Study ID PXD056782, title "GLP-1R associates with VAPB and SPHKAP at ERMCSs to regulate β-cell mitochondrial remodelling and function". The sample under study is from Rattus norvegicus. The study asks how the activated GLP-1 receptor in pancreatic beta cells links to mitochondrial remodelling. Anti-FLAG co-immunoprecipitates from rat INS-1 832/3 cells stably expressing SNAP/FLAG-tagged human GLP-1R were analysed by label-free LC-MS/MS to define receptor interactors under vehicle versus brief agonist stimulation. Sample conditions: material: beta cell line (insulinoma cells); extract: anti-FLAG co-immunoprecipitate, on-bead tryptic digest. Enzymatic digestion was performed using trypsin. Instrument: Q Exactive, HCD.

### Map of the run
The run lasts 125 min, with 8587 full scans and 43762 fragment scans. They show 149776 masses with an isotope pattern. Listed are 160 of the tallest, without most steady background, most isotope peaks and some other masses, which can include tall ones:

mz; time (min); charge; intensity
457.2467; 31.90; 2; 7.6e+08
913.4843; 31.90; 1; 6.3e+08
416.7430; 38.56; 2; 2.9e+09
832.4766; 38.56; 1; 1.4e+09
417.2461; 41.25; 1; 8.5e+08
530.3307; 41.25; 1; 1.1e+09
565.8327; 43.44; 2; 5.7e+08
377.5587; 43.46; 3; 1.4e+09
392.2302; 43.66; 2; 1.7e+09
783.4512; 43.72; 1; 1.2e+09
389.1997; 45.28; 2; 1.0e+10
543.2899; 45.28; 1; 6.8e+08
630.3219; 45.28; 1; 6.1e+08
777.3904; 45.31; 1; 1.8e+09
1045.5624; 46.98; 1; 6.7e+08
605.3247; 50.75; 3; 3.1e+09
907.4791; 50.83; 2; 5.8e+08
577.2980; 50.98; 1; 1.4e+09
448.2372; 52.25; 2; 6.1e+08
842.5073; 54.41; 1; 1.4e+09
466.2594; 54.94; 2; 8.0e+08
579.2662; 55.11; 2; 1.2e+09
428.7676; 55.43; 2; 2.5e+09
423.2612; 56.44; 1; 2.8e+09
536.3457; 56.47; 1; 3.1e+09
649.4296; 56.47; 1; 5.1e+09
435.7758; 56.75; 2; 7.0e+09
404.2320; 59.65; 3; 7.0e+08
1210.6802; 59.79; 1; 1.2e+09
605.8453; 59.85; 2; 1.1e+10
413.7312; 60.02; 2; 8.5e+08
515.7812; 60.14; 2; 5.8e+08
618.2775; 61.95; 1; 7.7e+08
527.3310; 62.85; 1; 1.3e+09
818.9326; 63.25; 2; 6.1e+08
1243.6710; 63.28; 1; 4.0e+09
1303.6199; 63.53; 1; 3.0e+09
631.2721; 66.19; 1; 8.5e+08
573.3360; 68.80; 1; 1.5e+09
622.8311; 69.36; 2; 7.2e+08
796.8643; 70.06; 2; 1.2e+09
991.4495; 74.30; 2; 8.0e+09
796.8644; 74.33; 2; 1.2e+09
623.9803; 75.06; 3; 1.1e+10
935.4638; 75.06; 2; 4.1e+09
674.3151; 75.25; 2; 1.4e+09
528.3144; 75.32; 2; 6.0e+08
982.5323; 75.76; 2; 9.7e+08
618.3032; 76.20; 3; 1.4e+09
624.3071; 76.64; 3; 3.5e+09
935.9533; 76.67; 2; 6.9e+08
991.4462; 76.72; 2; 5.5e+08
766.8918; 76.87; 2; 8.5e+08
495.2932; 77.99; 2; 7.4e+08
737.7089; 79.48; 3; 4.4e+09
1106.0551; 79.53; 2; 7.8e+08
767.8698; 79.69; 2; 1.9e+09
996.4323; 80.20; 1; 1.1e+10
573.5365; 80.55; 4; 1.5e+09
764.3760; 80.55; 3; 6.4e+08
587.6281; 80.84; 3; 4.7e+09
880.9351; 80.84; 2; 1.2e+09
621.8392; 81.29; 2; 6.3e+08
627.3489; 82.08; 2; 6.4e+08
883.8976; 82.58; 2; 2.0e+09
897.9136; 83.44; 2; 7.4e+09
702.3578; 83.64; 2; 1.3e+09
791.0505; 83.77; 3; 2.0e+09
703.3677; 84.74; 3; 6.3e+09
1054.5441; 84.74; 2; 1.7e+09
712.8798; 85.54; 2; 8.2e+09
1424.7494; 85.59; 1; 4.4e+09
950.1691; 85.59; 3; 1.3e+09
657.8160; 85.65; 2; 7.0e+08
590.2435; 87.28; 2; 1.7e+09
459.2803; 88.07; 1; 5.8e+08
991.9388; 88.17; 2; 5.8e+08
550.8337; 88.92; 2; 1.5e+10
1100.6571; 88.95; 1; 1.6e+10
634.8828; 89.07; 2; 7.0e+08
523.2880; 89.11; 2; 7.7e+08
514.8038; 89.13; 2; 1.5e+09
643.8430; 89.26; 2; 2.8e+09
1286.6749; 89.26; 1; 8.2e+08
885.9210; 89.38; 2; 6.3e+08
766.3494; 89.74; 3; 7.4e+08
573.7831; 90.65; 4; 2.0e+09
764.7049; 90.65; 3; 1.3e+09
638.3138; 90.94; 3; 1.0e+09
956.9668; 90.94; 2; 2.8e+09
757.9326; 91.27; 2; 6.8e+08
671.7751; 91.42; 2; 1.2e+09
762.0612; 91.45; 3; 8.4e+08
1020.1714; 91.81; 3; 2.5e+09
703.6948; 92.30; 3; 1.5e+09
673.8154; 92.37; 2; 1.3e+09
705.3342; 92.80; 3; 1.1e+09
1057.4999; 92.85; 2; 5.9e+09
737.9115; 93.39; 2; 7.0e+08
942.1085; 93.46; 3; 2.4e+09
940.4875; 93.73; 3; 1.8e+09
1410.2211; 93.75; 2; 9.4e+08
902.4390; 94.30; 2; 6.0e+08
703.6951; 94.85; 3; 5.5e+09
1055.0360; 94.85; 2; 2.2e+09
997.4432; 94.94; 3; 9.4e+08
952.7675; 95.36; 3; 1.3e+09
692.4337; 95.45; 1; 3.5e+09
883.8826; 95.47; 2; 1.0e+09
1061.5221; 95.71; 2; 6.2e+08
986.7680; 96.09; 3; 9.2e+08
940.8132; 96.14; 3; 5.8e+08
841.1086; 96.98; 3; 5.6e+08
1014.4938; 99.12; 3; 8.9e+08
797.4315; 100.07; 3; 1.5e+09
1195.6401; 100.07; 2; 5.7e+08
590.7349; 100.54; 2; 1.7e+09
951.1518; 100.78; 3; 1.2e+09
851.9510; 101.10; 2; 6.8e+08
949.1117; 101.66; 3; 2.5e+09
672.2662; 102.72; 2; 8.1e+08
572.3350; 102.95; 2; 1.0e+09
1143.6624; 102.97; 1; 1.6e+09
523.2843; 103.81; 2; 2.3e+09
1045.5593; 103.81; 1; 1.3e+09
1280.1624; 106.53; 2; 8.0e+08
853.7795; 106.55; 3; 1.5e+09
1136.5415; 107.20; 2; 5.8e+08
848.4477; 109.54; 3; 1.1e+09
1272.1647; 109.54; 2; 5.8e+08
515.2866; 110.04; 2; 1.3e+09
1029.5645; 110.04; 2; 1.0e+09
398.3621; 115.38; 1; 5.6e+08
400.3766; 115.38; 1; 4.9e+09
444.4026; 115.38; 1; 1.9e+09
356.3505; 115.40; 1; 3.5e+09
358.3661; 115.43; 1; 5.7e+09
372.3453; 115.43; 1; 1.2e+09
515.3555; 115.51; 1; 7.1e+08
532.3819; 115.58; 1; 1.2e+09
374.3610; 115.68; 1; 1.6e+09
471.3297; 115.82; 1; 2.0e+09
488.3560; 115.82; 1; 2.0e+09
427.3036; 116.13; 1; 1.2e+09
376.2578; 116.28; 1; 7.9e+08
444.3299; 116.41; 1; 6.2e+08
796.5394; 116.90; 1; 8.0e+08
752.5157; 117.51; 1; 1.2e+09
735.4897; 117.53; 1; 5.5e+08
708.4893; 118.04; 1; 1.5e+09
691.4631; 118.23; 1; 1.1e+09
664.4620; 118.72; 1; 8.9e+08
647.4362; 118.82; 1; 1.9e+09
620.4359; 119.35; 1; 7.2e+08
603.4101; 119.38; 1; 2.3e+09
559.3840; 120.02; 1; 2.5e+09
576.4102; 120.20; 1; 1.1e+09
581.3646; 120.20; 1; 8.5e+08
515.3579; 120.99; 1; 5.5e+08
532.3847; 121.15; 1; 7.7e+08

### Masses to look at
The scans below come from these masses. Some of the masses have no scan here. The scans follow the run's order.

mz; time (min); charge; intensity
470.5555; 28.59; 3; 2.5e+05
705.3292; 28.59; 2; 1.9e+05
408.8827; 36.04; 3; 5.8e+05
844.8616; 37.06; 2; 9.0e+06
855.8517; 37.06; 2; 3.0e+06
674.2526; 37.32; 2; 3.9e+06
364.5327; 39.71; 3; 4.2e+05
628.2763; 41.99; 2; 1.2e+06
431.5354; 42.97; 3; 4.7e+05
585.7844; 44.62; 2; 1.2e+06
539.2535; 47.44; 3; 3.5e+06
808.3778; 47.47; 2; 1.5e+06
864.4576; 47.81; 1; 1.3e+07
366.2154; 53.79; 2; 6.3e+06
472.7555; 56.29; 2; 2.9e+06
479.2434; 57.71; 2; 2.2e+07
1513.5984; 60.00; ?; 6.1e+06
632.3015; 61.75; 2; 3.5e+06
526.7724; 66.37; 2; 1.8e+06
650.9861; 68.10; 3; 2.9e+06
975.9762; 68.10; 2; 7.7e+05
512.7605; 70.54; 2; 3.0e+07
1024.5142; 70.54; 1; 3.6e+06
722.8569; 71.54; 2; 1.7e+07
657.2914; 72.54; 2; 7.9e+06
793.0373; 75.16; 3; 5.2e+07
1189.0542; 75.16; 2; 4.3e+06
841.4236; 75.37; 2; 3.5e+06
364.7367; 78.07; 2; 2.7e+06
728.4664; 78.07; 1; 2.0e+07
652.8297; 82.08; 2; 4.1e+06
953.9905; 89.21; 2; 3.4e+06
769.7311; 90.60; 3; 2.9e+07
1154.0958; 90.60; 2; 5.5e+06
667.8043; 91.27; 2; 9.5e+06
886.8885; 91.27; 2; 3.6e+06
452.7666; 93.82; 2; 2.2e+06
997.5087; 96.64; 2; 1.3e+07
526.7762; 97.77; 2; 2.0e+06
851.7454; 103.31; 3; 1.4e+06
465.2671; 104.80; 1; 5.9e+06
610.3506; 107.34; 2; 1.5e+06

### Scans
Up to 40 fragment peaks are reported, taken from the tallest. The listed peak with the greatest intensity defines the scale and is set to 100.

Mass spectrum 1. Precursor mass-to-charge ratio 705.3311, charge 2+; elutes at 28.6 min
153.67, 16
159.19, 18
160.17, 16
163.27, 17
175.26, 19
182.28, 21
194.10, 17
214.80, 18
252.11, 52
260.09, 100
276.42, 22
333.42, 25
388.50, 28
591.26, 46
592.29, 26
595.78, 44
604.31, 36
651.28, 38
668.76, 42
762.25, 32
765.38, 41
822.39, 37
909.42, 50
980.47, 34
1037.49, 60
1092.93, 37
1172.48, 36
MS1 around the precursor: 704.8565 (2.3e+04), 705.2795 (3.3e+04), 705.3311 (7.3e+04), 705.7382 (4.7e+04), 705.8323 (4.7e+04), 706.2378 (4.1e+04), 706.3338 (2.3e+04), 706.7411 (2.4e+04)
Matched peaks:
m/z 765.38: y7
m/z 822.39: y8 +G
m/z 909.42: y9 +S
m/z 980.47: y10 +A
m/z 1037.49: y11 +G
m/z 604.31: y13²⁺ +GL
m/z 260.09: b3 +SDG
m/z 595.78: y13-NH3²⁺
Proposed peptides:
1. SDGLGASGHASGTHR	almost certain

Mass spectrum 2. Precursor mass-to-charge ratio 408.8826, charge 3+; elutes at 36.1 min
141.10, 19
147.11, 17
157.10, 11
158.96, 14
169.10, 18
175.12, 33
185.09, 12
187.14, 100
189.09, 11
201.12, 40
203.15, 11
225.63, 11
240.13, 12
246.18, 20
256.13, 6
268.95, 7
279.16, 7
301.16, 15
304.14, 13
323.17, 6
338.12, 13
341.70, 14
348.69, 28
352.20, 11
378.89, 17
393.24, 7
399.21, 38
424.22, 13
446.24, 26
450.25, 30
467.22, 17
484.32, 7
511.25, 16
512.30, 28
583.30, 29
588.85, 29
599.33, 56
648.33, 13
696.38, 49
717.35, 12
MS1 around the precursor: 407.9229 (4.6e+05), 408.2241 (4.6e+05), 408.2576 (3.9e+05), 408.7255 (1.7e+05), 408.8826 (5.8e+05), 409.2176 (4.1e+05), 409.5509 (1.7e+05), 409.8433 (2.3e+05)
Matched peaks:
m/z 175.12: y1 +R
m/z 399.21: y3 +SH
m/z 599.33: y5 +SL
m/z 696.38: y6 +P
m/z 348.69: y6²⁺
m/z 169.10: b2 +PA
m/z 240.13: b3 +A
m/z 323.17: b4-H2O
m/z 424.22: b5-H2O
m/z 511.25: b6-H2O
m/z 141.10: a2
Proposed peptides:
1. PAATTSPSLSHR	almost certain

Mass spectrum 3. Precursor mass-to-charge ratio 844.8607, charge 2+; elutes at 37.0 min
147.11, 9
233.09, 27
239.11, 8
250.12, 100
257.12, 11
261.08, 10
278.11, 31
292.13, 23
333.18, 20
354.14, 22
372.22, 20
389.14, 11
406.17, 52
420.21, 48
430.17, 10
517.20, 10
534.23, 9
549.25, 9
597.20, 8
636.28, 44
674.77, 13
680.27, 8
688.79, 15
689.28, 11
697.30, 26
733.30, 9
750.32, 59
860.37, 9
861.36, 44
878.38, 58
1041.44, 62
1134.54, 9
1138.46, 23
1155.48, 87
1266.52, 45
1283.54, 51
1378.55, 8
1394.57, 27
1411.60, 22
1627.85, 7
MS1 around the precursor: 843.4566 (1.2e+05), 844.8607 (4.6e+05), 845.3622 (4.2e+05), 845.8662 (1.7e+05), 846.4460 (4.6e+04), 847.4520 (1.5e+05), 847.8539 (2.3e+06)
Matched peaks:
m/z 147.11: y1 +K
m/z 333.18: y3 +GE
m/z 420.21: y4 +S
m/z 549.25: y5 +E
m/z 636.28: y6 +S
m/z 750.32: y7 +N
m/z 878.38: y8 +Q
m/z 1041.44: y9 +Y
m/z 1155.48: y10 +N
m/z 1283.54: y11 +Q
m/z 1411.60: y12 +Q
m/z 278.11: b2 +NY
m/z 406.17: b3 +Q
m/z 534.23: b4 +Q
m/z 733.30: y7-NH3
m/z 860.37: y8-H2O
m/z 861.36: y8-NH3
m/z 1138.46: y10-NH3
m/z 1266.52: y11-NH3
m/z 1394.57: y12-NH3
m/z 697.30: y12-H2O²⁺
m/z 261.08: b2-NH3
m/z 389.14: b3-NH3
m/z 517.20: b4-NH3
m/z 250.12: a2
m/z 257.12: int QQ
m/z 292.13: int YQ
Proposed peptides:
1. NYQQNYQNSESGEK	almost certain

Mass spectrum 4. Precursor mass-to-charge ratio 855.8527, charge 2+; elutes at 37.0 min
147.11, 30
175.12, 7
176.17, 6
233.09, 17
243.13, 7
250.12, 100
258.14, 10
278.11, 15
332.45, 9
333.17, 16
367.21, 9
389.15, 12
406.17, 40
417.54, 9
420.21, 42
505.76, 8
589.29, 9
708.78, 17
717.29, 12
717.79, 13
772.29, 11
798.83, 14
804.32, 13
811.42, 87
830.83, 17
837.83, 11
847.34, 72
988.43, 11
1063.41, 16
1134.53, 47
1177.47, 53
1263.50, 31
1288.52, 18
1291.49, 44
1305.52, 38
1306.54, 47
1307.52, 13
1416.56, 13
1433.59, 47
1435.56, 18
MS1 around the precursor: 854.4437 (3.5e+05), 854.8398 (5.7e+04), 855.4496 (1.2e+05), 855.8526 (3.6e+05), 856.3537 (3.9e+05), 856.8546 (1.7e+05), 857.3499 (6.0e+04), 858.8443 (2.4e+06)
Compared with scan 3, the neutral mass is about 21.98 Da heavier. Shared peaks include scan 3's b2, b3, y1, y3 and y4. Shifted by that mass: that scan's y9 to 1063.41, y10 to 1177.47, y11 to 1305.52, y12 to 1433.59.
Matched peaks:
m/z 147.11: y1 +K
m/z 333.17: y3 +GE
m/z 420.21: y4 +S
m/z 1063.41: y9
m/z 1177.47: y10 +N
m/z 1305.52: y11 +Q
m/z 1433.59: y12 +Q
m/z 717.29: y12²⁺
m/z 798.83: y13²⁺ +Y
m/z 278.11: b2 +NY
m/z 406.17: b3 +Q
m/z 1291.49: b10
m/z 258.14: y2-H2O
m/z 1416.56: y12-NH3
m/z 708.78: y12-NH3²⁺
m/z 389.15: b3-NH3
m/z 250.12: a2
m/z 1263.50: a10
m/z 847.34: precursor-NH3²⁺
m/z 717.79: y12²⁺ iso1
Proposed peptides:
1. NYQQNYQNSESGEK + a sodium ion in place of a proton (+21.982 Da) (site open)	highly likely

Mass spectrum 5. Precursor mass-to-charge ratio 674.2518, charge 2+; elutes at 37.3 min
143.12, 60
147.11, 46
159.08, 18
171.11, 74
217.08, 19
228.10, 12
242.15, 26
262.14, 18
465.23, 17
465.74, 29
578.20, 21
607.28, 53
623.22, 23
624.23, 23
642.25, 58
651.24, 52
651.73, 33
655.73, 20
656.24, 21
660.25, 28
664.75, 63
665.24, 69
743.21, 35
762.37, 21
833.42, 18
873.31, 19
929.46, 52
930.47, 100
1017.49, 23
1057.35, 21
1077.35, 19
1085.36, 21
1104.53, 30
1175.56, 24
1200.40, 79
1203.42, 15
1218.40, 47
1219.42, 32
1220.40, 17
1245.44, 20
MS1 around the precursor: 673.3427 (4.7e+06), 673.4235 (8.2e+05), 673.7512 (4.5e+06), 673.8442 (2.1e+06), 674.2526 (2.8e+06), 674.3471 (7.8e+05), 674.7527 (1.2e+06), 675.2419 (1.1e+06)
Matched peaks: no ion series assigned
Proposed peptides: not identified

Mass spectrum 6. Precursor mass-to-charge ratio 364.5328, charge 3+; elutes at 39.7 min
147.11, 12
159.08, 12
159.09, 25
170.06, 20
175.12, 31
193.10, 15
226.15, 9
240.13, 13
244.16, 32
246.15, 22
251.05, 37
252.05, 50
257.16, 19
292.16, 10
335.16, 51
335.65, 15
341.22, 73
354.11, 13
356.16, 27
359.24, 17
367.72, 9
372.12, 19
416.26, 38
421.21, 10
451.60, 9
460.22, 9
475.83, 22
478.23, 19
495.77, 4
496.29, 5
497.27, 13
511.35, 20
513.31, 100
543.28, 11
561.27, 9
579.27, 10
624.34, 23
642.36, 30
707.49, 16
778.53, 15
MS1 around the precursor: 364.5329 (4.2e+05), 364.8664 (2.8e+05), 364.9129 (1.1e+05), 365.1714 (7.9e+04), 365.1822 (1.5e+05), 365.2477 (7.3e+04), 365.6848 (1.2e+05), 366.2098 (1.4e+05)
Matched peaks:
m/z 175.12: y1 +R
m/z 246.15: y2 +A
m/z 359.24: y3 +I
m/z 416.26: y4 +G
m/z 513.31: y5 +P
m/z 257.16: y5²⁺
m/z 642.36: y6 +E
m/z 495.77: y9²⁺ +GYK
m/z 159.08: b2 +TG
m/z 579.27: b5 +YKE
m/z 496.29: y5-NH3
m/z 624.34: y6-H2O
m/z 561.27: b5-H2O
m/z 421.21: int YKE
m/z 478.23: int GYKE
Proposed peptides:
1. TGYKEPGIAR	almost certain

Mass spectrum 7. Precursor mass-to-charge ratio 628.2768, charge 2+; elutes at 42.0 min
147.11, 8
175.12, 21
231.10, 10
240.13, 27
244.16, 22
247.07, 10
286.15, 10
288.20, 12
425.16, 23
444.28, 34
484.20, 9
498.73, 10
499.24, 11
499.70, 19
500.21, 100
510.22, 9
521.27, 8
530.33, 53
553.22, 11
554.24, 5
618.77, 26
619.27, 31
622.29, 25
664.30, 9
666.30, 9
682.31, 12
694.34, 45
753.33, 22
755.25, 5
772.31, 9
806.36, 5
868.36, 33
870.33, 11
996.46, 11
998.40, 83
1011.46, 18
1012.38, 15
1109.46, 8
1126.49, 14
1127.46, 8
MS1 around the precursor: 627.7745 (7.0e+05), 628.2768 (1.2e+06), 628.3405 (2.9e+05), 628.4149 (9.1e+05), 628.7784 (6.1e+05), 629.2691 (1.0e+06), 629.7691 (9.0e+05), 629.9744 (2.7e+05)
Matched peaks:
m/z 147.11: y1 +K
m/z 244.16: y2 +P
m/z 510.22: y4 +D(na)E
m/z 772.31: y6 +FD
m/z 998.40: y8 +PE
m/z 499.70: y8²⁺
m/z 1127.46: y9 +E
m/z 1012.38: b8
m/z 1109.46: b9 +P
m/z 240.13: b2-H2O
m/z 619.27: precursor-H2O²⁺
m/z 755.25: int PEFDD(na)E
Proposed peptides:
1. KEPEFDDEPK, carrying a sodium ion in place of a proton (+21.982 Da) at an undetermined site	highly likely

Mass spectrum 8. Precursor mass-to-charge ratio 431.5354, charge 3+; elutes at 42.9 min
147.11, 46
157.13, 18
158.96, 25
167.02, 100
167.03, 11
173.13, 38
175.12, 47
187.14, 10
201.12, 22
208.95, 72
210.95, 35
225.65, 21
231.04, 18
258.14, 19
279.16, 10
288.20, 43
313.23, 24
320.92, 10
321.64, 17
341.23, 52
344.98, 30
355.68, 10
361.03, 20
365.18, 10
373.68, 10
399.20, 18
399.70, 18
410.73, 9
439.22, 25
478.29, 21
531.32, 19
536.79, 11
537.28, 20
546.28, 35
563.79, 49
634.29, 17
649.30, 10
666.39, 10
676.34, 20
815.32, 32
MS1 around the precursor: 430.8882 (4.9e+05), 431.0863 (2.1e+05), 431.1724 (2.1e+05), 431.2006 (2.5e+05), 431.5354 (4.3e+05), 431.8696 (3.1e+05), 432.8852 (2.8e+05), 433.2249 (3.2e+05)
Matched peaks: no ion series assigned
Proposed peptides: no reliable match

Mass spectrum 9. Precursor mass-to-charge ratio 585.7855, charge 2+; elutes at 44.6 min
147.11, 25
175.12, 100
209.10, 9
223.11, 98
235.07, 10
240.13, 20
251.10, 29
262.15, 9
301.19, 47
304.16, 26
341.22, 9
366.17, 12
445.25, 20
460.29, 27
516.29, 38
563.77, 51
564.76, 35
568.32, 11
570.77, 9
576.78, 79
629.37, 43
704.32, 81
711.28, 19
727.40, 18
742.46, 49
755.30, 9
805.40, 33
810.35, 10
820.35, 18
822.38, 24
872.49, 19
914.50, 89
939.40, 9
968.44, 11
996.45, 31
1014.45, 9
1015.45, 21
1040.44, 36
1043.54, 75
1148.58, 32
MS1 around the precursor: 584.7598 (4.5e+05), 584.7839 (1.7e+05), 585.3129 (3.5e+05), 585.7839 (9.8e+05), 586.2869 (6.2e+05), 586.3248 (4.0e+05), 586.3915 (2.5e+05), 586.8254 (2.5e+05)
Matched peaks:
m/z 175.12: y1 +R
m/z 262.15: y2 +S
m/z 460.29: y4 +VV
m/z 805.40: y7 +SEE
m/z 366.17: b3 +ITE(na)
m/z 711.28: b6 +SEE
m/z 810.35: b7 +V
m/z 996.45: b9 +VS
m/z 939.40: y8-NH3
m/z 1040.44: y9-NH3
m/z 576.78: precursor-H2O²⁺
Proposed peptides:
1. ITESEEVVSR, carrying a sodium ion in place of a proton (+21.982 Da) at an undetermined site	highly likely

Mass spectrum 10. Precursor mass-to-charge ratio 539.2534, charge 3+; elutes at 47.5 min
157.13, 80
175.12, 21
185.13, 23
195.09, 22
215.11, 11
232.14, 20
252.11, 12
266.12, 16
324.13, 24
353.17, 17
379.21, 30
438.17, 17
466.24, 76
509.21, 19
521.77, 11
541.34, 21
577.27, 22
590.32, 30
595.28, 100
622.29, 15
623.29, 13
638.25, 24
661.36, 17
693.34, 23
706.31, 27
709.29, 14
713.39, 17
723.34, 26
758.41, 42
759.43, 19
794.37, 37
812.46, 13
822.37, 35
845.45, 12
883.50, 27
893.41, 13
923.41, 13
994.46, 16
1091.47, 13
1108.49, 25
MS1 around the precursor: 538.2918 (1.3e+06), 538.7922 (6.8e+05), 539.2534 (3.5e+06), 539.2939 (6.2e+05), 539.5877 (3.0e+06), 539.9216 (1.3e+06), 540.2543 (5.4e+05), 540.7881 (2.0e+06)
Matched peaks:
m/z 175.12: y1 +R
m/z 232.14: y2 +G
m/z 379.21: y3 +F
m/z 466.24: y4 +S
m/z 595.28: y5 +E
m/z 723.34: y6 +Q
m/z 794.37: y7 +A
m/z 923.41: y8 +E
m/z 994.46: y9 +A
m/z 1108.49: y10 +N
m/z 623.29: y11²⁺ +H
m/z 185.13: b2 +AI
m/z 622.29: b6
m/z 693.34: b7 +A
m/z 822.37: b8 +E
m/z 893.41: b9 +A
m/z 215.11: y2-NH3
m/z 577.27: y5-H2O
m/z 706.31: y6-NH3
m/z 353.17: y6-H2O²⁺
m/z 1091.47: y10-NH3
m/z 157.13: a2
m/z 252.11: int HN
m/z 324.13: int DAH
m/z 438.17: int DAHN
Proposed peptides:
1. AIDAHNAEAQESFGR	almost certain

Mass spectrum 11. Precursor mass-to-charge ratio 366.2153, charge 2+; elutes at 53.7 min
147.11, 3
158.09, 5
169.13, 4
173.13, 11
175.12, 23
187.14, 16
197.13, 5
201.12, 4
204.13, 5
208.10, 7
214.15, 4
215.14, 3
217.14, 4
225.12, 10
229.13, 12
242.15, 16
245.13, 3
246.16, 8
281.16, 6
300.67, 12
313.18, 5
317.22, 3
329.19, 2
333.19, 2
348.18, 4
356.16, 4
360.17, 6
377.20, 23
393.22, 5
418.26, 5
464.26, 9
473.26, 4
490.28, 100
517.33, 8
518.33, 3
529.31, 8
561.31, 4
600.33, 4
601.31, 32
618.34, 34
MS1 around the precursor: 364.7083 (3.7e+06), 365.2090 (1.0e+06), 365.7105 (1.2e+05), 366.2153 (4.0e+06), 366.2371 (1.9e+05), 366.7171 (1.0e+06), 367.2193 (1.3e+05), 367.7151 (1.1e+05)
Matched peaks:
m/z 175.12: y1 +R
m/z 246.16: y2 +A
m/z 377.20: y3 +M
m/z 490.28: y4 +I
m/z 561.31: y5 +A
m/z 281.16: y5²⁺
m/z 242.15: b3 +GIA
m/z 158.09: y1-NH3
m/z 229.13: y2-NH3
m/z 360.17: y3-NH3
m/z 473.26: y4-NH3
m/z 329.19: y6-NH3²⁺
m/z 214.15: a3
m/z 217.14: int IM-CO
m/z 245.13: int IM
Proposed peptides:
1. GIAIMAR	highly likely
2. IGAIMAR	less likely
These differ by one swap of neighbours.

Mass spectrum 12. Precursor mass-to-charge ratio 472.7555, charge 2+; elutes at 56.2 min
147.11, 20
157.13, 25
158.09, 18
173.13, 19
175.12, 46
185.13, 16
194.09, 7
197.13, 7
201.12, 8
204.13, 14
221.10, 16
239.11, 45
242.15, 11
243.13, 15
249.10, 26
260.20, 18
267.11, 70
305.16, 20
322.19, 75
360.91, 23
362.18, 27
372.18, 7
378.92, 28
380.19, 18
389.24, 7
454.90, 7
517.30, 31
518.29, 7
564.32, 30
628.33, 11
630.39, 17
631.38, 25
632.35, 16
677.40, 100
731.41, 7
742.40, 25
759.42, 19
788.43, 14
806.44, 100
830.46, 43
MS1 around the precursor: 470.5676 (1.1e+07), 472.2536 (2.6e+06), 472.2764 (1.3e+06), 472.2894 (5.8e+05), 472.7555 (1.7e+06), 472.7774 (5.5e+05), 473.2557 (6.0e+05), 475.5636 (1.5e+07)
Matched peaks:
m/z 147.11: y1 +K
m/z 204.13: y2 +G
m/z 517.30: y5 +EAL
m/z 628.33: y6-NH3
Proposed peptides:
1. ADLQEALGK	more likely than not
Probable second peptide in the scan: HELIEFR/2 at m/z 472.25, with y1 175.12, b2 267.11, y2 322.19, b3 380.19, y4 564.32, y5 677.40, y6 806.44

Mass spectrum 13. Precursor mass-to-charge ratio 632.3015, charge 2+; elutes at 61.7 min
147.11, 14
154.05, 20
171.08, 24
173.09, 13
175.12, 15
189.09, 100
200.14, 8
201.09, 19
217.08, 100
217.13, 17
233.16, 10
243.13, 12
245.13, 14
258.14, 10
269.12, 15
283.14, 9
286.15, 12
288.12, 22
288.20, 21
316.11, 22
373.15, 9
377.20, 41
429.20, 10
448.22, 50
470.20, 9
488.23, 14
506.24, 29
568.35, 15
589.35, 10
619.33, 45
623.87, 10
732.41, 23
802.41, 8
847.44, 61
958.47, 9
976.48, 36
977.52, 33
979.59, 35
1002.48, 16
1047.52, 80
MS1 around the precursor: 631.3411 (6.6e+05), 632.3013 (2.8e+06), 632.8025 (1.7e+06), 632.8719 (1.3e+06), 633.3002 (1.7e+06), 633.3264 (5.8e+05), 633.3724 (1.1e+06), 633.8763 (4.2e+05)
Matched peaks:
m/z 147.11: y1 +K
m/z 377.20: y3 +TE
m/z 506.24: y4 +E
m/z 619.33: y5 +L
m/z 732.41: y6 +I
m/z 847.44: y7 +D
m/z 976.48: y8 +E
m/z 1047.52: y9 +A
m/z 217.08: b2 +SE
m/z 288.12: b3 +A
m/z 258.14: y2-H2O
m/z 488.23: y4-H2O
m/z 958.47: y8-H2O
m/z 189.09: a2
m/z 173.09: int EA-CO
m/z 201.09: int EA
m/z 243.13: int LE
m/z 316.11: int AED
m/z 429.20: int AEDI
Proposed peptides:
1. SEAEDILETEK	almost certain

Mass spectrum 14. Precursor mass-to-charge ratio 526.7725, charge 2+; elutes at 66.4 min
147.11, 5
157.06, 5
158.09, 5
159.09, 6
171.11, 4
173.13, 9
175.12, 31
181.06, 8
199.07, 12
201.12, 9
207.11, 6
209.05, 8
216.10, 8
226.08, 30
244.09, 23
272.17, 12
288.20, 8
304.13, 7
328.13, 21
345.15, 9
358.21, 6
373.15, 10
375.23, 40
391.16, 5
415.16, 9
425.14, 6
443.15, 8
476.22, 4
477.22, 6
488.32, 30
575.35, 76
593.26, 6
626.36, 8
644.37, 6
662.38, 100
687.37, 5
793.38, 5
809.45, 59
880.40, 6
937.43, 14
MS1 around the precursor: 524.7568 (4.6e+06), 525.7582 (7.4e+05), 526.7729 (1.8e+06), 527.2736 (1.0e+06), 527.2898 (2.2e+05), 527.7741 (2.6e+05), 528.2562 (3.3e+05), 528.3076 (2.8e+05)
Matched peaks:
m/z 175.12: y1 +R
m/z 288.20: y2 +L
m/z 375.23: y3 +S
m/z 488.32: y4 +I
m/z 575.35: y5 +S
m/z 662.38: y6 +S
m/z 809.45: y7 +F
m/z 244.09: b2 +EN
m/z 391.16: b3 +F
m/z 158.09: y1-NH3
m/z 358.21: y3-NH3
m/z 644.37: y6-H2O
m/z 226.08: b2-H2O
m/z 373.15: b3-H2O
m/z 216.10: a2
m/z 173.13: int SI-CO
m/z 201.12: int SI
Proposed peptides:
1. ENFSSISLR	almost certain

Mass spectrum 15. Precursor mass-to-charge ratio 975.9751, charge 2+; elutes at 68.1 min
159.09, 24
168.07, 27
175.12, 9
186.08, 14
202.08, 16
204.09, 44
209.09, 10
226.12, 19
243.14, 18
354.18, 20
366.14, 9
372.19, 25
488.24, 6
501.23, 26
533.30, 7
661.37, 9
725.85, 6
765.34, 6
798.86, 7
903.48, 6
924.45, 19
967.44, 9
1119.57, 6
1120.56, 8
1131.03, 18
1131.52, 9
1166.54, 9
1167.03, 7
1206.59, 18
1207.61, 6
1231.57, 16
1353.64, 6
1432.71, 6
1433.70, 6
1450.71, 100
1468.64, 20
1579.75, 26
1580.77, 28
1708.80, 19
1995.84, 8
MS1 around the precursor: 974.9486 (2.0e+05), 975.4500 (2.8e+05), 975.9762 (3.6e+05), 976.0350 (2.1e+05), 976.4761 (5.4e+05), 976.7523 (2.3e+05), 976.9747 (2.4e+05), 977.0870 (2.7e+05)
Matched peaks:
m/z 175.12: y1 +R
m/z 533.30: y5
m/z 661.37: y6 +Q
m/z 903.48: y8 +EI
m/z 1119.57: y10 +SE
m/z 1206.59: y11 +S
m/z 1353.64: y12 +F
m/z 1450.71: y13 +P
m/z 725.85: y13²⁺
m/z 1579.75: y14 +E
m/z 1708.80: y15 +E
m/z 243.14: b2 +NK
m/z 372.19: b3 +E
m/z 501.23: b4 +E
m/z 1432.71: y13-H2O
m/z 1433.70: y13-NH3
m/z 226.12: b2-NH3
m/z 354.18: b3-H2O
m/z 967.44: precursor-NH3²⁺
Proposed peptides:
1. NKEEPFSSEEIQASLSR	almost certain

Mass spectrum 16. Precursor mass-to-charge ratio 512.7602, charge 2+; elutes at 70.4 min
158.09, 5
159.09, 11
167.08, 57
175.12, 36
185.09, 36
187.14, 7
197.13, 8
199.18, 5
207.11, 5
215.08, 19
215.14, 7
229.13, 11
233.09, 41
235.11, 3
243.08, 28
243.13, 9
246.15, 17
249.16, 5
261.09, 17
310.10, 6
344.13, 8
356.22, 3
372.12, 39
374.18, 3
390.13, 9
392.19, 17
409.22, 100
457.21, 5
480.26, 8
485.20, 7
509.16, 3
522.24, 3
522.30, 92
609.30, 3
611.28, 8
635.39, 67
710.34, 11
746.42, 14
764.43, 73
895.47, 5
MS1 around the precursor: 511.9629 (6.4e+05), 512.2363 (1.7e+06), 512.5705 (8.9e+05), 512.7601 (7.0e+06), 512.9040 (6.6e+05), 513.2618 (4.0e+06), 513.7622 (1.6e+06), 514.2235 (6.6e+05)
Matched peaks:
m/z 175.12: y1 +R
m/z 246.15: y2 +A
m/z 409.22: y3 +Y
m/z 522.30: y4 +I
m/z 635.39: y5 +L
m/z 764.43: y6 +E
m/z 895.47: y7 +M
m/z 261.09: b2 +EM
m/z 390.13: b3 +E
m/z 158.09: y1-NH3
m/z 229.13: y2-NH3
m/z 392.19: y3-NH3
m/z 746.42: y6-H2O
m/z 243.08: b2-H2O
m/z 372.12: b3-H2O
m/z 485.20: b4-H2O
m/z 233.09: a2
m/z 207.11: int YA-CO
m/z 215.14: int EL-CO
m/z 235.11: int YA
m/z 243.13: int EL
m/z 356.22: int ELI
Proposed peptides:
1. EMELIYAR	almost certain

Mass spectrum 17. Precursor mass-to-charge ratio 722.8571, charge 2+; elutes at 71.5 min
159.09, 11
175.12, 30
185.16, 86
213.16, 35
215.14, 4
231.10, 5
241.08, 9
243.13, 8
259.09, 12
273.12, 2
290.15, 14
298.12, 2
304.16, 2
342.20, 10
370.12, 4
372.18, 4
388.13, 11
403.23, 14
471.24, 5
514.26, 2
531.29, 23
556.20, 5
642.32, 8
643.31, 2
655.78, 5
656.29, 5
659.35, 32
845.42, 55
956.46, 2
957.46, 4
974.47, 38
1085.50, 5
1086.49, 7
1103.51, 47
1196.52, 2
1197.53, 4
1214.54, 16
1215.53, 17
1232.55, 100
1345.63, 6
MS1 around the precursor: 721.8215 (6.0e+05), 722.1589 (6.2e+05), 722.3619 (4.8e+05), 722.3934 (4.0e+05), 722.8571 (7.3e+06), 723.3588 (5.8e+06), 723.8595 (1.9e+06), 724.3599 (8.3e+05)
Matched peaks:
m/z 175.12: y1 +R
m/z 290.15: y2 +D
m/z 403.23: y3 +I
m/z 531.29: y4 +Q
m/z 659.35: y5 +Q
m/z 845.42: y6 +W
m/z 974.47: y7 +E
m/z 1103.51: y8 +E
m/z 1232.55: y9 +E
m/z 1345.63: y10 +I
m/z 213.16: b2 +VI
m/z 342.20: b3 +E
m/z 471.24: b4 +E
m/z 273.12: y2-NH3
m/z 514.26: y4-NH3
m/z 642.32: y5-NH3
m/z 956.46: y7-H2O
m/z 1085.50: y8-H2O
m/z 1086.49: y8-NH3
m/z 1214.54: y9-H2O
m/z 1215.53: y9-NH3
m/z 185.16: a2
m/z 215.14: int IE-CO
m/z 231.10: int EE-CO
m/z 241.08: int EE-H2O
m/z 243.13: int IE
m/z 259.09: int EE
m/z 370.12: int EEE-H2O
m/z 372.18: int IEE
m/z 388.13: int EEE
m/z 159.09: immonium W
Proposed peptides:
1. VIEEEWQQIDR	almost certain

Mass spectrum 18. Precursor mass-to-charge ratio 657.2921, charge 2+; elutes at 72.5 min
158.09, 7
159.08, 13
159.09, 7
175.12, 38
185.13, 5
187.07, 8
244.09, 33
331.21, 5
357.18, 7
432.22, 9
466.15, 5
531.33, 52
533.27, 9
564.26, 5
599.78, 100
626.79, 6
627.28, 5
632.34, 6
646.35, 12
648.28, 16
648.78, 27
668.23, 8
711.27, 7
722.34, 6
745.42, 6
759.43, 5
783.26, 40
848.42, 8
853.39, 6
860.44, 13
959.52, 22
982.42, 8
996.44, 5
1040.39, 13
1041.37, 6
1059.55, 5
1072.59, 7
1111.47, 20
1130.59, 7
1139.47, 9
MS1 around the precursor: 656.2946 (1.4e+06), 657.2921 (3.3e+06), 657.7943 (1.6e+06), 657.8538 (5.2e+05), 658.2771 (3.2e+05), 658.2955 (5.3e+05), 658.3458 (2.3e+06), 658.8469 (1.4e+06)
Matched peaks:
m/z 175.12: y1 +R
m/z 331.21: y3 +GV
m/z 531.33: y5 +SL
m/z 646.35: y6 +D
m/z 848.42: y8 +MA
m/z 564.26: y10²⁺ +QE(na)
m/z 599.78: y11²⁺ +A
m/z 187.07: b2 +DA
m/z 466.15: b4 +QE(na)
m/z 668.23: b6 +MA
m/z 783.26: b7 +D
m/z 1040.39: b10 +SLG
m/z 1139.47: b11 +V
m/z 158.09: y1-NH3
m/z 982.42: y9-NH3
m/z 159.08: a2
m/z 1111.47: a11
m/z 648.28: precursor-H2O²⁺
m/z 648.78: precursor-NH3²⁺
Proposed peptides:
1. DAQEMADSLGVR and a sodium ion in place of a proton (+21.982 Da), position not fixed by the fragments	highly likely

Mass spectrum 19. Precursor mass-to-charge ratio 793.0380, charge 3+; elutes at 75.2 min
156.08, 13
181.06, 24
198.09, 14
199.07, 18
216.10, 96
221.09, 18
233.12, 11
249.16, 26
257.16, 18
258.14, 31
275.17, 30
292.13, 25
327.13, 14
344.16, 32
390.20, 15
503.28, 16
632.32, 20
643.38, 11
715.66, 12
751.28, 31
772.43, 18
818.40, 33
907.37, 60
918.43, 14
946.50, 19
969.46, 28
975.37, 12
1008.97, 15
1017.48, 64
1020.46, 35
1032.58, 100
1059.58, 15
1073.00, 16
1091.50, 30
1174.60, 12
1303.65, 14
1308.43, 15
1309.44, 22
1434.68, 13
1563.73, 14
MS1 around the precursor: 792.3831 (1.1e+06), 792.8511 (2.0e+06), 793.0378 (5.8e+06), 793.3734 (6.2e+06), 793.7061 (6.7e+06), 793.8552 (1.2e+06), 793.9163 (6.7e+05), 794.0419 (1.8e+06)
Matched peaks:
m/z 275.17: y2 +QK
m/z 390.20: y3 +D
m/z 503.28: y4 +L
m/z 632.32: y5 +E
m/z 818.40: y6 +W
m/z 946.50: y7 +K
m/z 1059.58: y8 +L
m/z 1174.60: y9 +D
m/z 1303.65: y10 +E
m/z 1434.68: y11 +M
m/z 1563.73: y12 +E
m/z 918.43: y15²⁺ +GSQ
m/z 1017.48: y17²⁺ +PT
m/z 216.10: b2 +SQ
m/z 344.16: b3 +Q
m/z 257.16: y2-H2O
m/z 258.14: y2-NH3
m/z 1008.97: y17-NH3²⁺
m/z 1073.00: y18-NH3²⁺
m/z 198.09: b2-H2O
m/z 199.07: b2-NH3
m/z 327.13: b3-NH3
Proposed peptides:
1. SQQPTGSQEMEDLKWELDQK	almost certain

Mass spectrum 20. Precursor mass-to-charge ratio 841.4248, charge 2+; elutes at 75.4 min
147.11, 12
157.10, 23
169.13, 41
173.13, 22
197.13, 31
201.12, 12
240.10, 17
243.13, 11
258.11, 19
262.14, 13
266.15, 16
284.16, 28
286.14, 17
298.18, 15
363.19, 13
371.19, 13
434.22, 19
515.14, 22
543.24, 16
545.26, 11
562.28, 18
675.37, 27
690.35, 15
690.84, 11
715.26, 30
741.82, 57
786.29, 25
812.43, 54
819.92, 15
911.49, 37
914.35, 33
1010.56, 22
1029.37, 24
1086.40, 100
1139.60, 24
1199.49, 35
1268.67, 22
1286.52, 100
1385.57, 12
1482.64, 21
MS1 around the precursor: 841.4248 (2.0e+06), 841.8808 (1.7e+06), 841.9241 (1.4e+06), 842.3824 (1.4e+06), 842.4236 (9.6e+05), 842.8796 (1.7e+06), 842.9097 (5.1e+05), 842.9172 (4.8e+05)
Matched peaks:
m/z 147.11: y1 +K
m/z 262.14: y2 +D
m/z 363.19: y3 +T
m/z 434.22: y4 +A
m/z 562.28: y5 +Q
m/z 675.37: y6 +L
m/z 812.43: y7 +H
m/z 911.49: y8 +V
m/z 1010.56: y9 +V
m/z 1139.60: y10 +E
m/z 157.10: b1 +(carb)-L
m/z 286.14: b2 +E
m/z 543.24: b4 +QE
m/z 545.26: y5-NH3
m/z 690.35: y12-NH3²⁺
Proposed peptides:
1. (carb)-LEQEEVVHLQATDK	highly likely

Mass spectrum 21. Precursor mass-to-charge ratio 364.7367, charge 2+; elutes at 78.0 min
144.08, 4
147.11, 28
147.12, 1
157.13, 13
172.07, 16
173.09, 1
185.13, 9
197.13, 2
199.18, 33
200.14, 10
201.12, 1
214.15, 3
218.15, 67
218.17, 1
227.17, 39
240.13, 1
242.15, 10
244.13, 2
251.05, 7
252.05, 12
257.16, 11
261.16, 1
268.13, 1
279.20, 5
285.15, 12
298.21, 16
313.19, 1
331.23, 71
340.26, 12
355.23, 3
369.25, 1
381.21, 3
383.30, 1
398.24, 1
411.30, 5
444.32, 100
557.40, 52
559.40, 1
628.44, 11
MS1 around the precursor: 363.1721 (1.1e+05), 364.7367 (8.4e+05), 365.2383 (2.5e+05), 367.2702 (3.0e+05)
Matched peaks:
m/z 147.11: y1 +K
m/z 218.15: y2 +A
m/z 331.23: y3 +L
m/z 444.32: y4 +I
m/z 557.40: y5 +I
m/z 279.20: y5²⁺
m/z 628.44: y6 +A
m/z 172.07: b2 +(carb)-GA
m/z 285.15: b3 +I
m/z 398.24: b4 +I
m/z 200.14: y2-H2O
m/z 201.12: y2-NH3
m/z 144.08: a2
m/z 257.16: a3
m/z 157.13: int AI-CO
m/z 185.13: int AI
m/z 199.18: int II-CO
m/z 227.17: int II
m/z 298.21: int AII
m/z 340.26: int IIL
m/z 411.30: int AIIL
Proposed peptides:
1. (carb)-GAIILAK	highly likely

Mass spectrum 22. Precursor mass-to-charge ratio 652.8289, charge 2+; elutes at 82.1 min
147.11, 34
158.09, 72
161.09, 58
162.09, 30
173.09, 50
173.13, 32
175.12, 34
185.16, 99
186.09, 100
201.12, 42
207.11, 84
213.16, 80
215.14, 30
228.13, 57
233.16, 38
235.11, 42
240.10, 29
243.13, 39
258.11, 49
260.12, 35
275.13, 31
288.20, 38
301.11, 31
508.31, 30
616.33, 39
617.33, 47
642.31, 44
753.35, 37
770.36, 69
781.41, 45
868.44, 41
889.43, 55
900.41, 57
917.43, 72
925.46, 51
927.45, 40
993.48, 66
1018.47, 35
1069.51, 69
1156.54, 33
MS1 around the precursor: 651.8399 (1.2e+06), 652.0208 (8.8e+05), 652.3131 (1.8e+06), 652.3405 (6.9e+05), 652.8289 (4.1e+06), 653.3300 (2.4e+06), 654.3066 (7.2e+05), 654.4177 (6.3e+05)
Matched peaks:
m/z 175.12: y1 +R
m/z 288.20: y2 +L
m/z 889.43: y7
m/z 1018.47: y8 +E
m/z 173.09: b2 +TA
m/z 158.09: y1-NH3
Proposed peptides:
1. TALEEVEEDLR as its M+1 isotope	more likely than not

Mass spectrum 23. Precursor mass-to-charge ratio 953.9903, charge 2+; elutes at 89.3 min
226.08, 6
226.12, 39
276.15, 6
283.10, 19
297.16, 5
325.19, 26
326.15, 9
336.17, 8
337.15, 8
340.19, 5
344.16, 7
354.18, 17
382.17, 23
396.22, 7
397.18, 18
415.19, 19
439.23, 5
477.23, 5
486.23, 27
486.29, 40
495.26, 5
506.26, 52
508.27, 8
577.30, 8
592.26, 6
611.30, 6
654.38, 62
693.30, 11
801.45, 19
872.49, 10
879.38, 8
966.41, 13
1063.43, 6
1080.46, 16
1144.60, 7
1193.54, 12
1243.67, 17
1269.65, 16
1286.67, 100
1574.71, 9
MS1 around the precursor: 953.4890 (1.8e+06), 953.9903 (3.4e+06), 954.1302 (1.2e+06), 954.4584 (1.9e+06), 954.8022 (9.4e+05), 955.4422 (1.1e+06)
Matched peaks:
m/z 276.15: y2 +EK
m/z 486.29: y4 +PI
m/z 654.38: y6 +PA
m/z 801.45: y7 +F
m/z 872.49: y8 +A
m/z 1144.60: y11 +NSA
m/z 1243.67: y12 +V
m/z 340.19: int PIE
m/z 344.16: int NSAA
m/z 508.27: int PAPIE
Proposed peptides:
1. EFKCRVNSAAFPAPIEK	highly likely

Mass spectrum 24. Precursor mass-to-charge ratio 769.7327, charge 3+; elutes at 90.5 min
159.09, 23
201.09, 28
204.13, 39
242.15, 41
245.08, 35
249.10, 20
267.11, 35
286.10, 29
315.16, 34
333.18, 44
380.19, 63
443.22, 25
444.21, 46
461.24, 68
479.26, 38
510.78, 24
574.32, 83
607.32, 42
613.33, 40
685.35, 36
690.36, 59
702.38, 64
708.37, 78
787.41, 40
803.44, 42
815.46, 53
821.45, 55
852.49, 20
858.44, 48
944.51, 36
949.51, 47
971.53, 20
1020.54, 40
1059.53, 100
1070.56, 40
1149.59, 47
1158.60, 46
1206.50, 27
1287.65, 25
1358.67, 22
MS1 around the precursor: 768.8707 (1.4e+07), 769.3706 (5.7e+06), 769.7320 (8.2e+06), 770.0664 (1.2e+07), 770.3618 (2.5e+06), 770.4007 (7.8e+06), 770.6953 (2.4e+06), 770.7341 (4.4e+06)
Matched peaks:
m/z 204.13: y2 +GK
m/z 333.18: y3 +E
m/z 461.24: y4 +Q
m/z 574.32: y5 +I
m/z 702.38: y6 +Q
m/z 815.46: y7 +L
m/z 944.51: y8 +E
m/z 1059.53: y9 +D
m/z 1158.60: y10 +V
m/z 1287.65: y11 +E
m/z 1358.67: y12 +A
m/z 267.11: b2 +EH
m/z 380.19: b3 +L
m/z 479.26: b4 +V
m/z 607.32: b5 +Q
m/z 708.37: b6 +T
m/z 821.45: b7 +L
m/z 949.51: b8 +Q
m/z 1020.54: b9 +A
m/z 510.78: b9²⁺
m/z 1149.59: b10 +E
m/z 315.16: y3-H2O
m/z 443.22: y4-H2O
m/z 444.21: y4-NH3
m/z 685.35: y6-NH3
m/z 249.10: b2-H2O
m/z 690.36: b6-H2O
m/z 803.44: b7-H2O
m/z 201.09: int AE
m/z 242.15: int LQ
m/z 245.08: int DE
Proposed peptides:
1. EHLVQTLQAEVDELQIQEGK	almost certain

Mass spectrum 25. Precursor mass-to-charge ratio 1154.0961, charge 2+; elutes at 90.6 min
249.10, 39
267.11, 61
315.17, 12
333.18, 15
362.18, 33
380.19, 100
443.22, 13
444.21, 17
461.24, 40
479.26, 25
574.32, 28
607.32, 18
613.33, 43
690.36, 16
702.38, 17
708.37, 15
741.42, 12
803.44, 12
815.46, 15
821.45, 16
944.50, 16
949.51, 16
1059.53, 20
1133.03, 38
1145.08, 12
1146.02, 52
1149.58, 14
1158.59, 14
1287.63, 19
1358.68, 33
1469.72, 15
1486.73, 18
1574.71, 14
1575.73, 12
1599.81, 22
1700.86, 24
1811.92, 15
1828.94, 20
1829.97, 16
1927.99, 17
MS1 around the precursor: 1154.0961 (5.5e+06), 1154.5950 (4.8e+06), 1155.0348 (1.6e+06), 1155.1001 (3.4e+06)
Same neutral mass as scan 24, in a different charge state and at about the same time. Recurring here: scan 24's y5, y6, y7, y8, y9, y10, y11 and y12.
Matched peaks:
m/z 333.18: y3 +EGK
m/z 461.24: y4 +Q
m/z 574.32: y5 +I
m/z 702.38: y6 +Q
m/z 815.46: y7 +L
m/z 944.50: y8 +E
m/z 1059.53: y9 +D
m/z 1158.59: y10 +V
m/z 1287.63: y11 +E
m/z 1358.68: y12 +A
m/z 1486.73: y13 +Q
m/z 1599.81: y14 +L
m/z 1700.86: y15 +T
m/z 1828.94: y16 +Q
m/z 1927.99: y17 +V
m/z 267.11: b2 +EH
m/z 380.19: b3 +L
m/z 479.26: b4 +V
m/z 607.32: b5 +Q
m/z 708.37: b6 +T
m/z 821.45: b7 +L
m/z 949.51: b8 +Q
m/z 1149.58: b10 +AE
m/z 315.17: y3-H2O
m/z 443.22: y4-H2O
m/z 444.21: y4-NH3
m/z 1469.72: y13-NH3
m/z 1811.92: y16-NH3
m/z 249.10: b2-H2O
m/z 362.18: b3-H2O
m/z 690.36: b6-H2O
m/z 803.44: b7-H2O
m/z 1145.08: precursor-H2O²⁺
Proposed peptides:
1. EHLVQTLQAEVDELQIQEGK	almost certain

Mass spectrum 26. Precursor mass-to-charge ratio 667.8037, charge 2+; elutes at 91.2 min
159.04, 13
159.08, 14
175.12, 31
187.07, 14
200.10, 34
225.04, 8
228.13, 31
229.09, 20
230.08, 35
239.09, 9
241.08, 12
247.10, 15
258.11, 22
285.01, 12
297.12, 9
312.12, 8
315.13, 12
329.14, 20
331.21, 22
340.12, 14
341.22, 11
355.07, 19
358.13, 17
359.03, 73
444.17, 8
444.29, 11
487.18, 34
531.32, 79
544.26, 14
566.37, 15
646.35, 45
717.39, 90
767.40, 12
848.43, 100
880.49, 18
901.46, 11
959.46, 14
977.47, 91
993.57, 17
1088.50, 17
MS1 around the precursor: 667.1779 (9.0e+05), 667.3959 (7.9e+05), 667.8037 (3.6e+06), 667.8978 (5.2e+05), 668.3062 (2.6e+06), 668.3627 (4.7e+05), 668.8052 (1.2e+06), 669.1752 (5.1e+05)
Against scan 18, the neutral mass is about 21.02 Da heavier. Recurring here: scan 18's y1, y3, y5, y6 and y8. Shifted by that mass: that scan's b4 to 487.18.
Matched peaks:
m/z 175.12: y1 +R
m/z 331.21: y3 +GV
m/z 444.29: y4 +L
m/z 531.32: y5 +S
m/z 646.35: y6 +D
m/z 717.39: y7 +A
m/z 848.43: y8 +M
m/z 977.47: y9 +E
m/z 159.04: b1 +(carb)-D
m/z 230.08: b2 +A
m/z 358.13: b3 +Q
m/z 487.18: b4 +E
m/z 959.46: y9-H2O
m/z 1088.50: y10-NH3
m/z 544.26: y10-H2O²⁺
m/z 340.12: b3-H2O
m/z 159.08: int AD-CO
m/z 187.07: int AD
m/z 200.10: int AQ
m/z 258.11: int QE
m/z 329.14: int AQE
Proposed peptides:
1. (carb)-DAQEMADSLGVR	highly likely

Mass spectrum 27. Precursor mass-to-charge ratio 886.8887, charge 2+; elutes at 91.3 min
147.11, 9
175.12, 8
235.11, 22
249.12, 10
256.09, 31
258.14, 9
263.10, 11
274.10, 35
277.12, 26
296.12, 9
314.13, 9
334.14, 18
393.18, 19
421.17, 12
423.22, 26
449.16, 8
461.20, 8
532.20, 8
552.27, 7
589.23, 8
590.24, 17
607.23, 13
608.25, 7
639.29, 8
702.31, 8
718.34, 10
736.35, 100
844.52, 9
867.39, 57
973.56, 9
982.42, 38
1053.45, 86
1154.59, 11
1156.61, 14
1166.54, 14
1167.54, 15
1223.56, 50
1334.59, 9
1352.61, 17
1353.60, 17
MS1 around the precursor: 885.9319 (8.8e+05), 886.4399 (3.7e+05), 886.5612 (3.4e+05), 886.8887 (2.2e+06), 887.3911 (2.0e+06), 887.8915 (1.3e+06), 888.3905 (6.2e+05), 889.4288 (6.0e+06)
Matched peaks:
m/z 147.11: y1 +K
m/z 423.22: y3 +FE
m/z 552.27: y4 +E
m/z 639.29: y5 +S
m/z 736.35: y6 +P
m/z 867.39: y7 +M
m/z 982.42: y8 +D
m/z 1053.45: y9 +A
m/z 1166.54: y10 +I
m/z 1223.56: y11 +G
m/z 274.10: b3 +ASD
m/z 421.17: b4 +F
m/z 607.23: b6 +EG
m/z 258.14: y2-H2O
m/z 718.34: y6-H2O
m/z 1334.59: y12-H2O
m/z 256.09: b3-H2O
m/z 532.20: b5-H2O
m/z 589.23: b6-H2O
m/z 702.31: b7-H2O
m/z 393.18: a4
m/z 235.11: int DF-CO
m/z 249.12: int FE-CO
m/z 263.10: int DF
m/z 277.12: int FE
m/z 296.12: int PSE-H2O
m/z 314.13: int PSE
m/z 334.14: int FEG
m/z 449.16: int DFEG
m/z 461.20: int PSEF
m/z 1167.54: y10 iso1
Proposed peptides:
1. ASDFEGIADMPSEFEK	almost certain

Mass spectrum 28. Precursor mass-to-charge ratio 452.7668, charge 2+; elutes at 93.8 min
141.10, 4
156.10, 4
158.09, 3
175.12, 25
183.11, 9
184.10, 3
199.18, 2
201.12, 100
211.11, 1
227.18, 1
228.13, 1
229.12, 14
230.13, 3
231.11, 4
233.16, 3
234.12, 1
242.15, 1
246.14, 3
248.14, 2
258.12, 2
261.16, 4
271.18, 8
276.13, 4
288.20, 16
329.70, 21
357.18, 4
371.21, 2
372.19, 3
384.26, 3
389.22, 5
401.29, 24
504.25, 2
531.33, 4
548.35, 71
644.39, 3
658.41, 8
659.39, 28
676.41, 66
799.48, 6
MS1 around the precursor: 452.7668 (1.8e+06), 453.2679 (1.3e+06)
Matched peaks:
m/z 175.12: y1 +R
m/z 288.20: y2 +L
m/z 401.29: y3 +L
m/z 548.35: y4 +F
m/z 676.41: y5 +Q
m/z 229.12: b2 +DL
m/z 357.18: b3 +Q
m/z 504.25: b4 +F
m/z 158.09: y1-NH3
m/z 271.18: y2-NH3
m/z 384.26: y3-NH3
m/z 531.33: y4-NH3
m/z 659.39: y5-NH3
m/z 211.11: b2-H2O
m/z 201.12: a2
m/z 199.18: int LL-CO
m/z 227.18: int LL
m/z 233.16: int FL-CO
m/z 242.15: int LQ
m/z 248.14: int QF-CO
m/z 261.16: int FL
m/z 276.13: int QF
m/z 389.22: int LQF
Proposed peptides:
1. DLQFLLR	almost certain

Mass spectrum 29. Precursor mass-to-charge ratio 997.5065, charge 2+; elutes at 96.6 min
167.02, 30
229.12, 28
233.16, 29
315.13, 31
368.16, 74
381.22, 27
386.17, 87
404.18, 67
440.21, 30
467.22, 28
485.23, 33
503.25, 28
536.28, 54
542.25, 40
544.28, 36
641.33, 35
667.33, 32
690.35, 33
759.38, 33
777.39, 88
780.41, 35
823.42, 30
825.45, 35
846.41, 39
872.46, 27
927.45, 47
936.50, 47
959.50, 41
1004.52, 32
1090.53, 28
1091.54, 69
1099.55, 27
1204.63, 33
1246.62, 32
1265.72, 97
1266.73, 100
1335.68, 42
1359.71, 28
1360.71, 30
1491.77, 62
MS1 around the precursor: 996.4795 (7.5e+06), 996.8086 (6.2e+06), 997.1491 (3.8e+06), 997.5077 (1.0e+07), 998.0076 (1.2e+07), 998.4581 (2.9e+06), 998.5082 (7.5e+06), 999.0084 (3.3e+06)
Matched peaks:
m/z 1004.52: y8
m/z 1091.54: y9 +S
m/z 1204.63: y10 +I
m/z 1335.68: y11 +M
m/z 1491.77: y13 +GV
m/z 404.18: b5
m/z 503.25: b6 +V
m/z 229.12: y2-NH3
m/z 315.13: b4-H2O
m/z 386.17: b5-H2O
m/z 485.23: b6-H2O
m/z 542.25: b7-H2O
m/z 641.33: b8-H2O
m/z 759.38: int PTHIYF
Proposed peptides:
1. SGSTAVGVMISPTHIYFIN	highly likely

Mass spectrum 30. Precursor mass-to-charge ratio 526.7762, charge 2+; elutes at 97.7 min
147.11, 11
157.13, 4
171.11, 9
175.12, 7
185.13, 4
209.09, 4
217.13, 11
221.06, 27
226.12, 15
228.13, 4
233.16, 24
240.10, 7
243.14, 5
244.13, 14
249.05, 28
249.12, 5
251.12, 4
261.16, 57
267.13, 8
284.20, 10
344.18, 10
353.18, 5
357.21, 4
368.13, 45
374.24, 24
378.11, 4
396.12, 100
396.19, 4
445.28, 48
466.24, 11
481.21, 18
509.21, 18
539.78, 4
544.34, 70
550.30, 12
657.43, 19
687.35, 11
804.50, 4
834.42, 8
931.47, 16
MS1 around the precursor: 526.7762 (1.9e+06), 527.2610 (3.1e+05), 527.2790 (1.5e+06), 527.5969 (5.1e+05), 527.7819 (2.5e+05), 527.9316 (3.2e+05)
Matched peaks:
m/z 147.11: y1 +K
m/z 261.16: y2 +N
m/z 374.24: y3 +L
m/z 445.28: y4 +A
m/z 544.34: y5 +V
m/z 657.43: y6 +I
m/z 804.50: y7 +F
m/z 249.05: b2 +C(triox)P
m/z 396.12: b3 +F
m/z 509.21: b4 +I
m/z 243.14: y2-H2O
m/z 244.13: y2-NH3
m/z 357.21: y3-NH3
m/z 378.11: b3-H2O
m/z 221.06: a2
m/z 368.13: a3
m/z 481.21: a4
m/z 157.13: int AL-CO
m/z 171.11: int VA
m/z 185.13: int AL
m/z 228.13: int LN
m/z 284.20: int IVA
Proposed peptides:
1. C(triox)PFIVALNK	highly likely

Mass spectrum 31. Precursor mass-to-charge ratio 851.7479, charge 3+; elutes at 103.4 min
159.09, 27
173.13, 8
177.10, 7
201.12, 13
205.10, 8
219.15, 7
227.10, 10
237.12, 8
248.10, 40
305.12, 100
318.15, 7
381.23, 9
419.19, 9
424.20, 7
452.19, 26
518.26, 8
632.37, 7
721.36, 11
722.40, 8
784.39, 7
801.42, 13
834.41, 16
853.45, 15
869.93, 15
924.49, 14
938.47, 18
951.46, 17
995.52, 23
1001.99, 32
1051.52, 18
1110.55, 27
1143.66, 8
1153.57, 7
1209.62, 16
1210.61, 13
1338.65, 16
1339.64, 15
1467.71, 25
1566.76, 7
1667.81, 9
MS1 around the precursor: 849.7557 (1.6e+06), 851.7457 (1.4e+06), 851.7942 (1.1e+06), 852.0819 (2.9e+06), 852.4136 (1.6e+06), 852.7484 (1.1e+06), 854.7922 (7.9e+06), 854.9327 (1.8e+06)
Matched peaks:
m/z 381.23: y3 +PHK
m/z 722.40: y6 +NAR
m/z 853.45: y7 +M
m/z 924.49: y8 +A
m/z 995.52: y9 +A
m/z 1110.55: y10 +D
m/z 1209.62: y11 +V
m/z 1338.65: y12 +E
m/z 1467.71: y13 +E
m/z 1566.76: y14 +V
m/z 1667.81: y15 +T
m/z 834.41: y15²⁺
m/z 869.93: y16²⁺ +A
m/z 951.46: y17²⁺ +Y
m/z 1001.99: y18²⁺ +T
m/z 1051.52: y19²⁺ +V
m/z 1153.57: y21²⁺ +GF
m/z 248.10: b2 +(carb)-GF
m/z 305.12: b3 +G
m/z 452.19: b4 +F
m/z 424.20: a4
m/z 173.13: int VT-CO
m/z 177.10: int FG-CO
m/z 201.12: int VT
m/z 205.10: int FG
Proposed peptides:
1. (carb)-GFGFVTYATVEEVDAAMNARPHK	highly likely

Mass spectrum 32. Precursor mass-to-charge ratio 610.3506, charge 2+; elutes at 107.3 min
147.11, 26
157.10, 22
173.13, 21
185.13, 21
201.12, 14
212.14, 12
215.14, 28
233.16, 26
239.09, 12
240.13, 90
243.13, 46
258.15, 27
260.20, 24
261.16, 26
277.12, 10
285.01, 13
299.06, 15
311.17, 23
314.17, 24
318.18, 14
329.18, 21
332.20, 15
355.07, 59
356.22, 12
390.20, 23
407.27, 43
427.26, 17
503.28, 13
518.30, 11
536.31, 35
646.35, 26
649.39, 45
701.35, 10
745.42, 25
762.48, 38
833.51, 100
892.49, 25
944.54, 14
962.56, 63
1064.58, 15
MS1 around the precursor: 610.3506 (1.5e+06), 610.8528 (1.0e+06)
Matched peaks:
m/z 147.11: y1 +K
m/z 260.20: y2 +L
m/z 407.27: y3 +F
m/z 536.31: y4 +E
m/z 649.39: y5 +L
m/z 762.48: y6 +L
m/z 833.51: y7 +A
m/z 962.56: y8 +E
m/z 258.15: b3 +GSL
m/z 518.30: y4-H2O
m/z 944.54: y8-H2O
m/z 240.13: b3-H2O
m/z 173.13: int SL-CO
m/z 185.13: int AL
m/z 201.12: int SL
m/z 215.14: int LE-CO
m/z 233.16: int FL-CO
m/z 243.13: int LE
m/z 261.16: int FL
m/z 277.12: int EF
m/z 314.17: int LEA
m/z 356.22: int LLE
m/z 390.20: int LEF
m/z 427.26: int LEAL
m/z 503.28: int LLEF
Proposed peptides:
1. GSLEALLEFLK	almost certain

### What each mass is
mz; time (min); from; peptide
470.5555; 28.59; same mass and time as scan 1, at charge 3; SDGLGASGHASGTHR
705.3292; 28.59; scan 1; SDGLGASGHASGTHR
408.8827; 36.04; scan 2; PAATTSPSLSHR
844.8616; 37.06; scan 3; NYQQNYQNSESGEK
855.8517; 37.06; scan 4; NYQQNYQNSESGEK + a sodium ion in place of a proton (+21.982 Da) (site open)
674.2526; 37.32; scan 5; unknown
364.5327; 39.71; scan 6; TGYKEPGIAR
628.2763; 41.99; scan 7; KEPEFDDEPK + a sodium ion in place of a proton (+21.982 Da) (site open)
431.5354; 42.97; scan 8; unknown
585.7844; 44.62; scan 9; ITESEEVVSR, carrying a sodium ion in place of a proton (+21.982 Da) at an undetermined site
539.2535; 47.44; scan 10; AIDAHNAEAQESFGR
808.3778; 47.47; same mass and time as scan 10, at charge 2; AIDAHNAEAQESFGR
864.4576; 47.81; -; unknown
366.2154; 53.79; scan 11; GIAIMAR
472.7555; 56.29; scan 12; ADLQEALGK (uncertain)
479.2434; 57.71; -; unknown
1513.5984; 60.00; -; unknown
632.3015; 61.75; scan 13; SEAEDILETEK
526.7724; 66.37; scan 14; ENFSSISLR
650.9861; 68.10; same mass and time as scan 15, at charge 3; NKEEPFSSEEIQASLSR
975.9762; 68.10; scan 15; NKEEPFSSEEIQASLSR
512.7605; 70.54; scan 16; EMELIYAR
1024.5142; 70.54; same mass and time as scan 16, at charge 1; EMELIYAR
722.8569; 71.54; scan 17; VIEEEWQQIDR
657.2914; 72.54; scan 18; DAQEMADSLGVR + a sodium ion in place of a proton (+21.982 Da) (site open)
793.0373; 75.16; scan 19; SQQPTGSQEMEDLKWELDQK
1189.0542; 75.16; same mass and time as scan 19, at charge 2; SQQPTGSQEMEDLKWELDQK
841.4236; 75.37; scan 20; (carb)-LEQEEVVHLQATDK
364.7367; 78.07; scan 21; (carb)-GAIILAK
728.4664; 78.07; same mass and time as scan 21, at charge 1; (carb)-GAIILAK
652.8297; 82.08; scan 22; TALEEVEEDLR as its M+1 isotope (uncertain)
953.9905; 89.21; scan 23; EFKCRVNSAAFPAPIEK
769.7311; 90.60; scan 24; EHLVQTLQAEVDELQIQEGK
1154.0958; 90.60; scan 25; EHLVQTLQAEVDELQIQEGK
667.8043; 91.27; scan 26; (carb)-DAQEMADSLGVR
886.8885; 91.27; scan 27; ASDFEGIADMPSEFEK
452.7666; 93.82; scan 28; DLQFLLR
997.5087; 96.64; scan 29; SGSTAVGVMISPTHIYFIN
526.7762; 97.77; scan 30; C(triox)PFIVALNK
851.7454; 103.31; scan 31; (carb)-GFGFVTYATVEEVDAAMNARPHK
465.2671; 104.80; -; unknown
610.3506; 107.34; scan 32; GSLEALLEFLK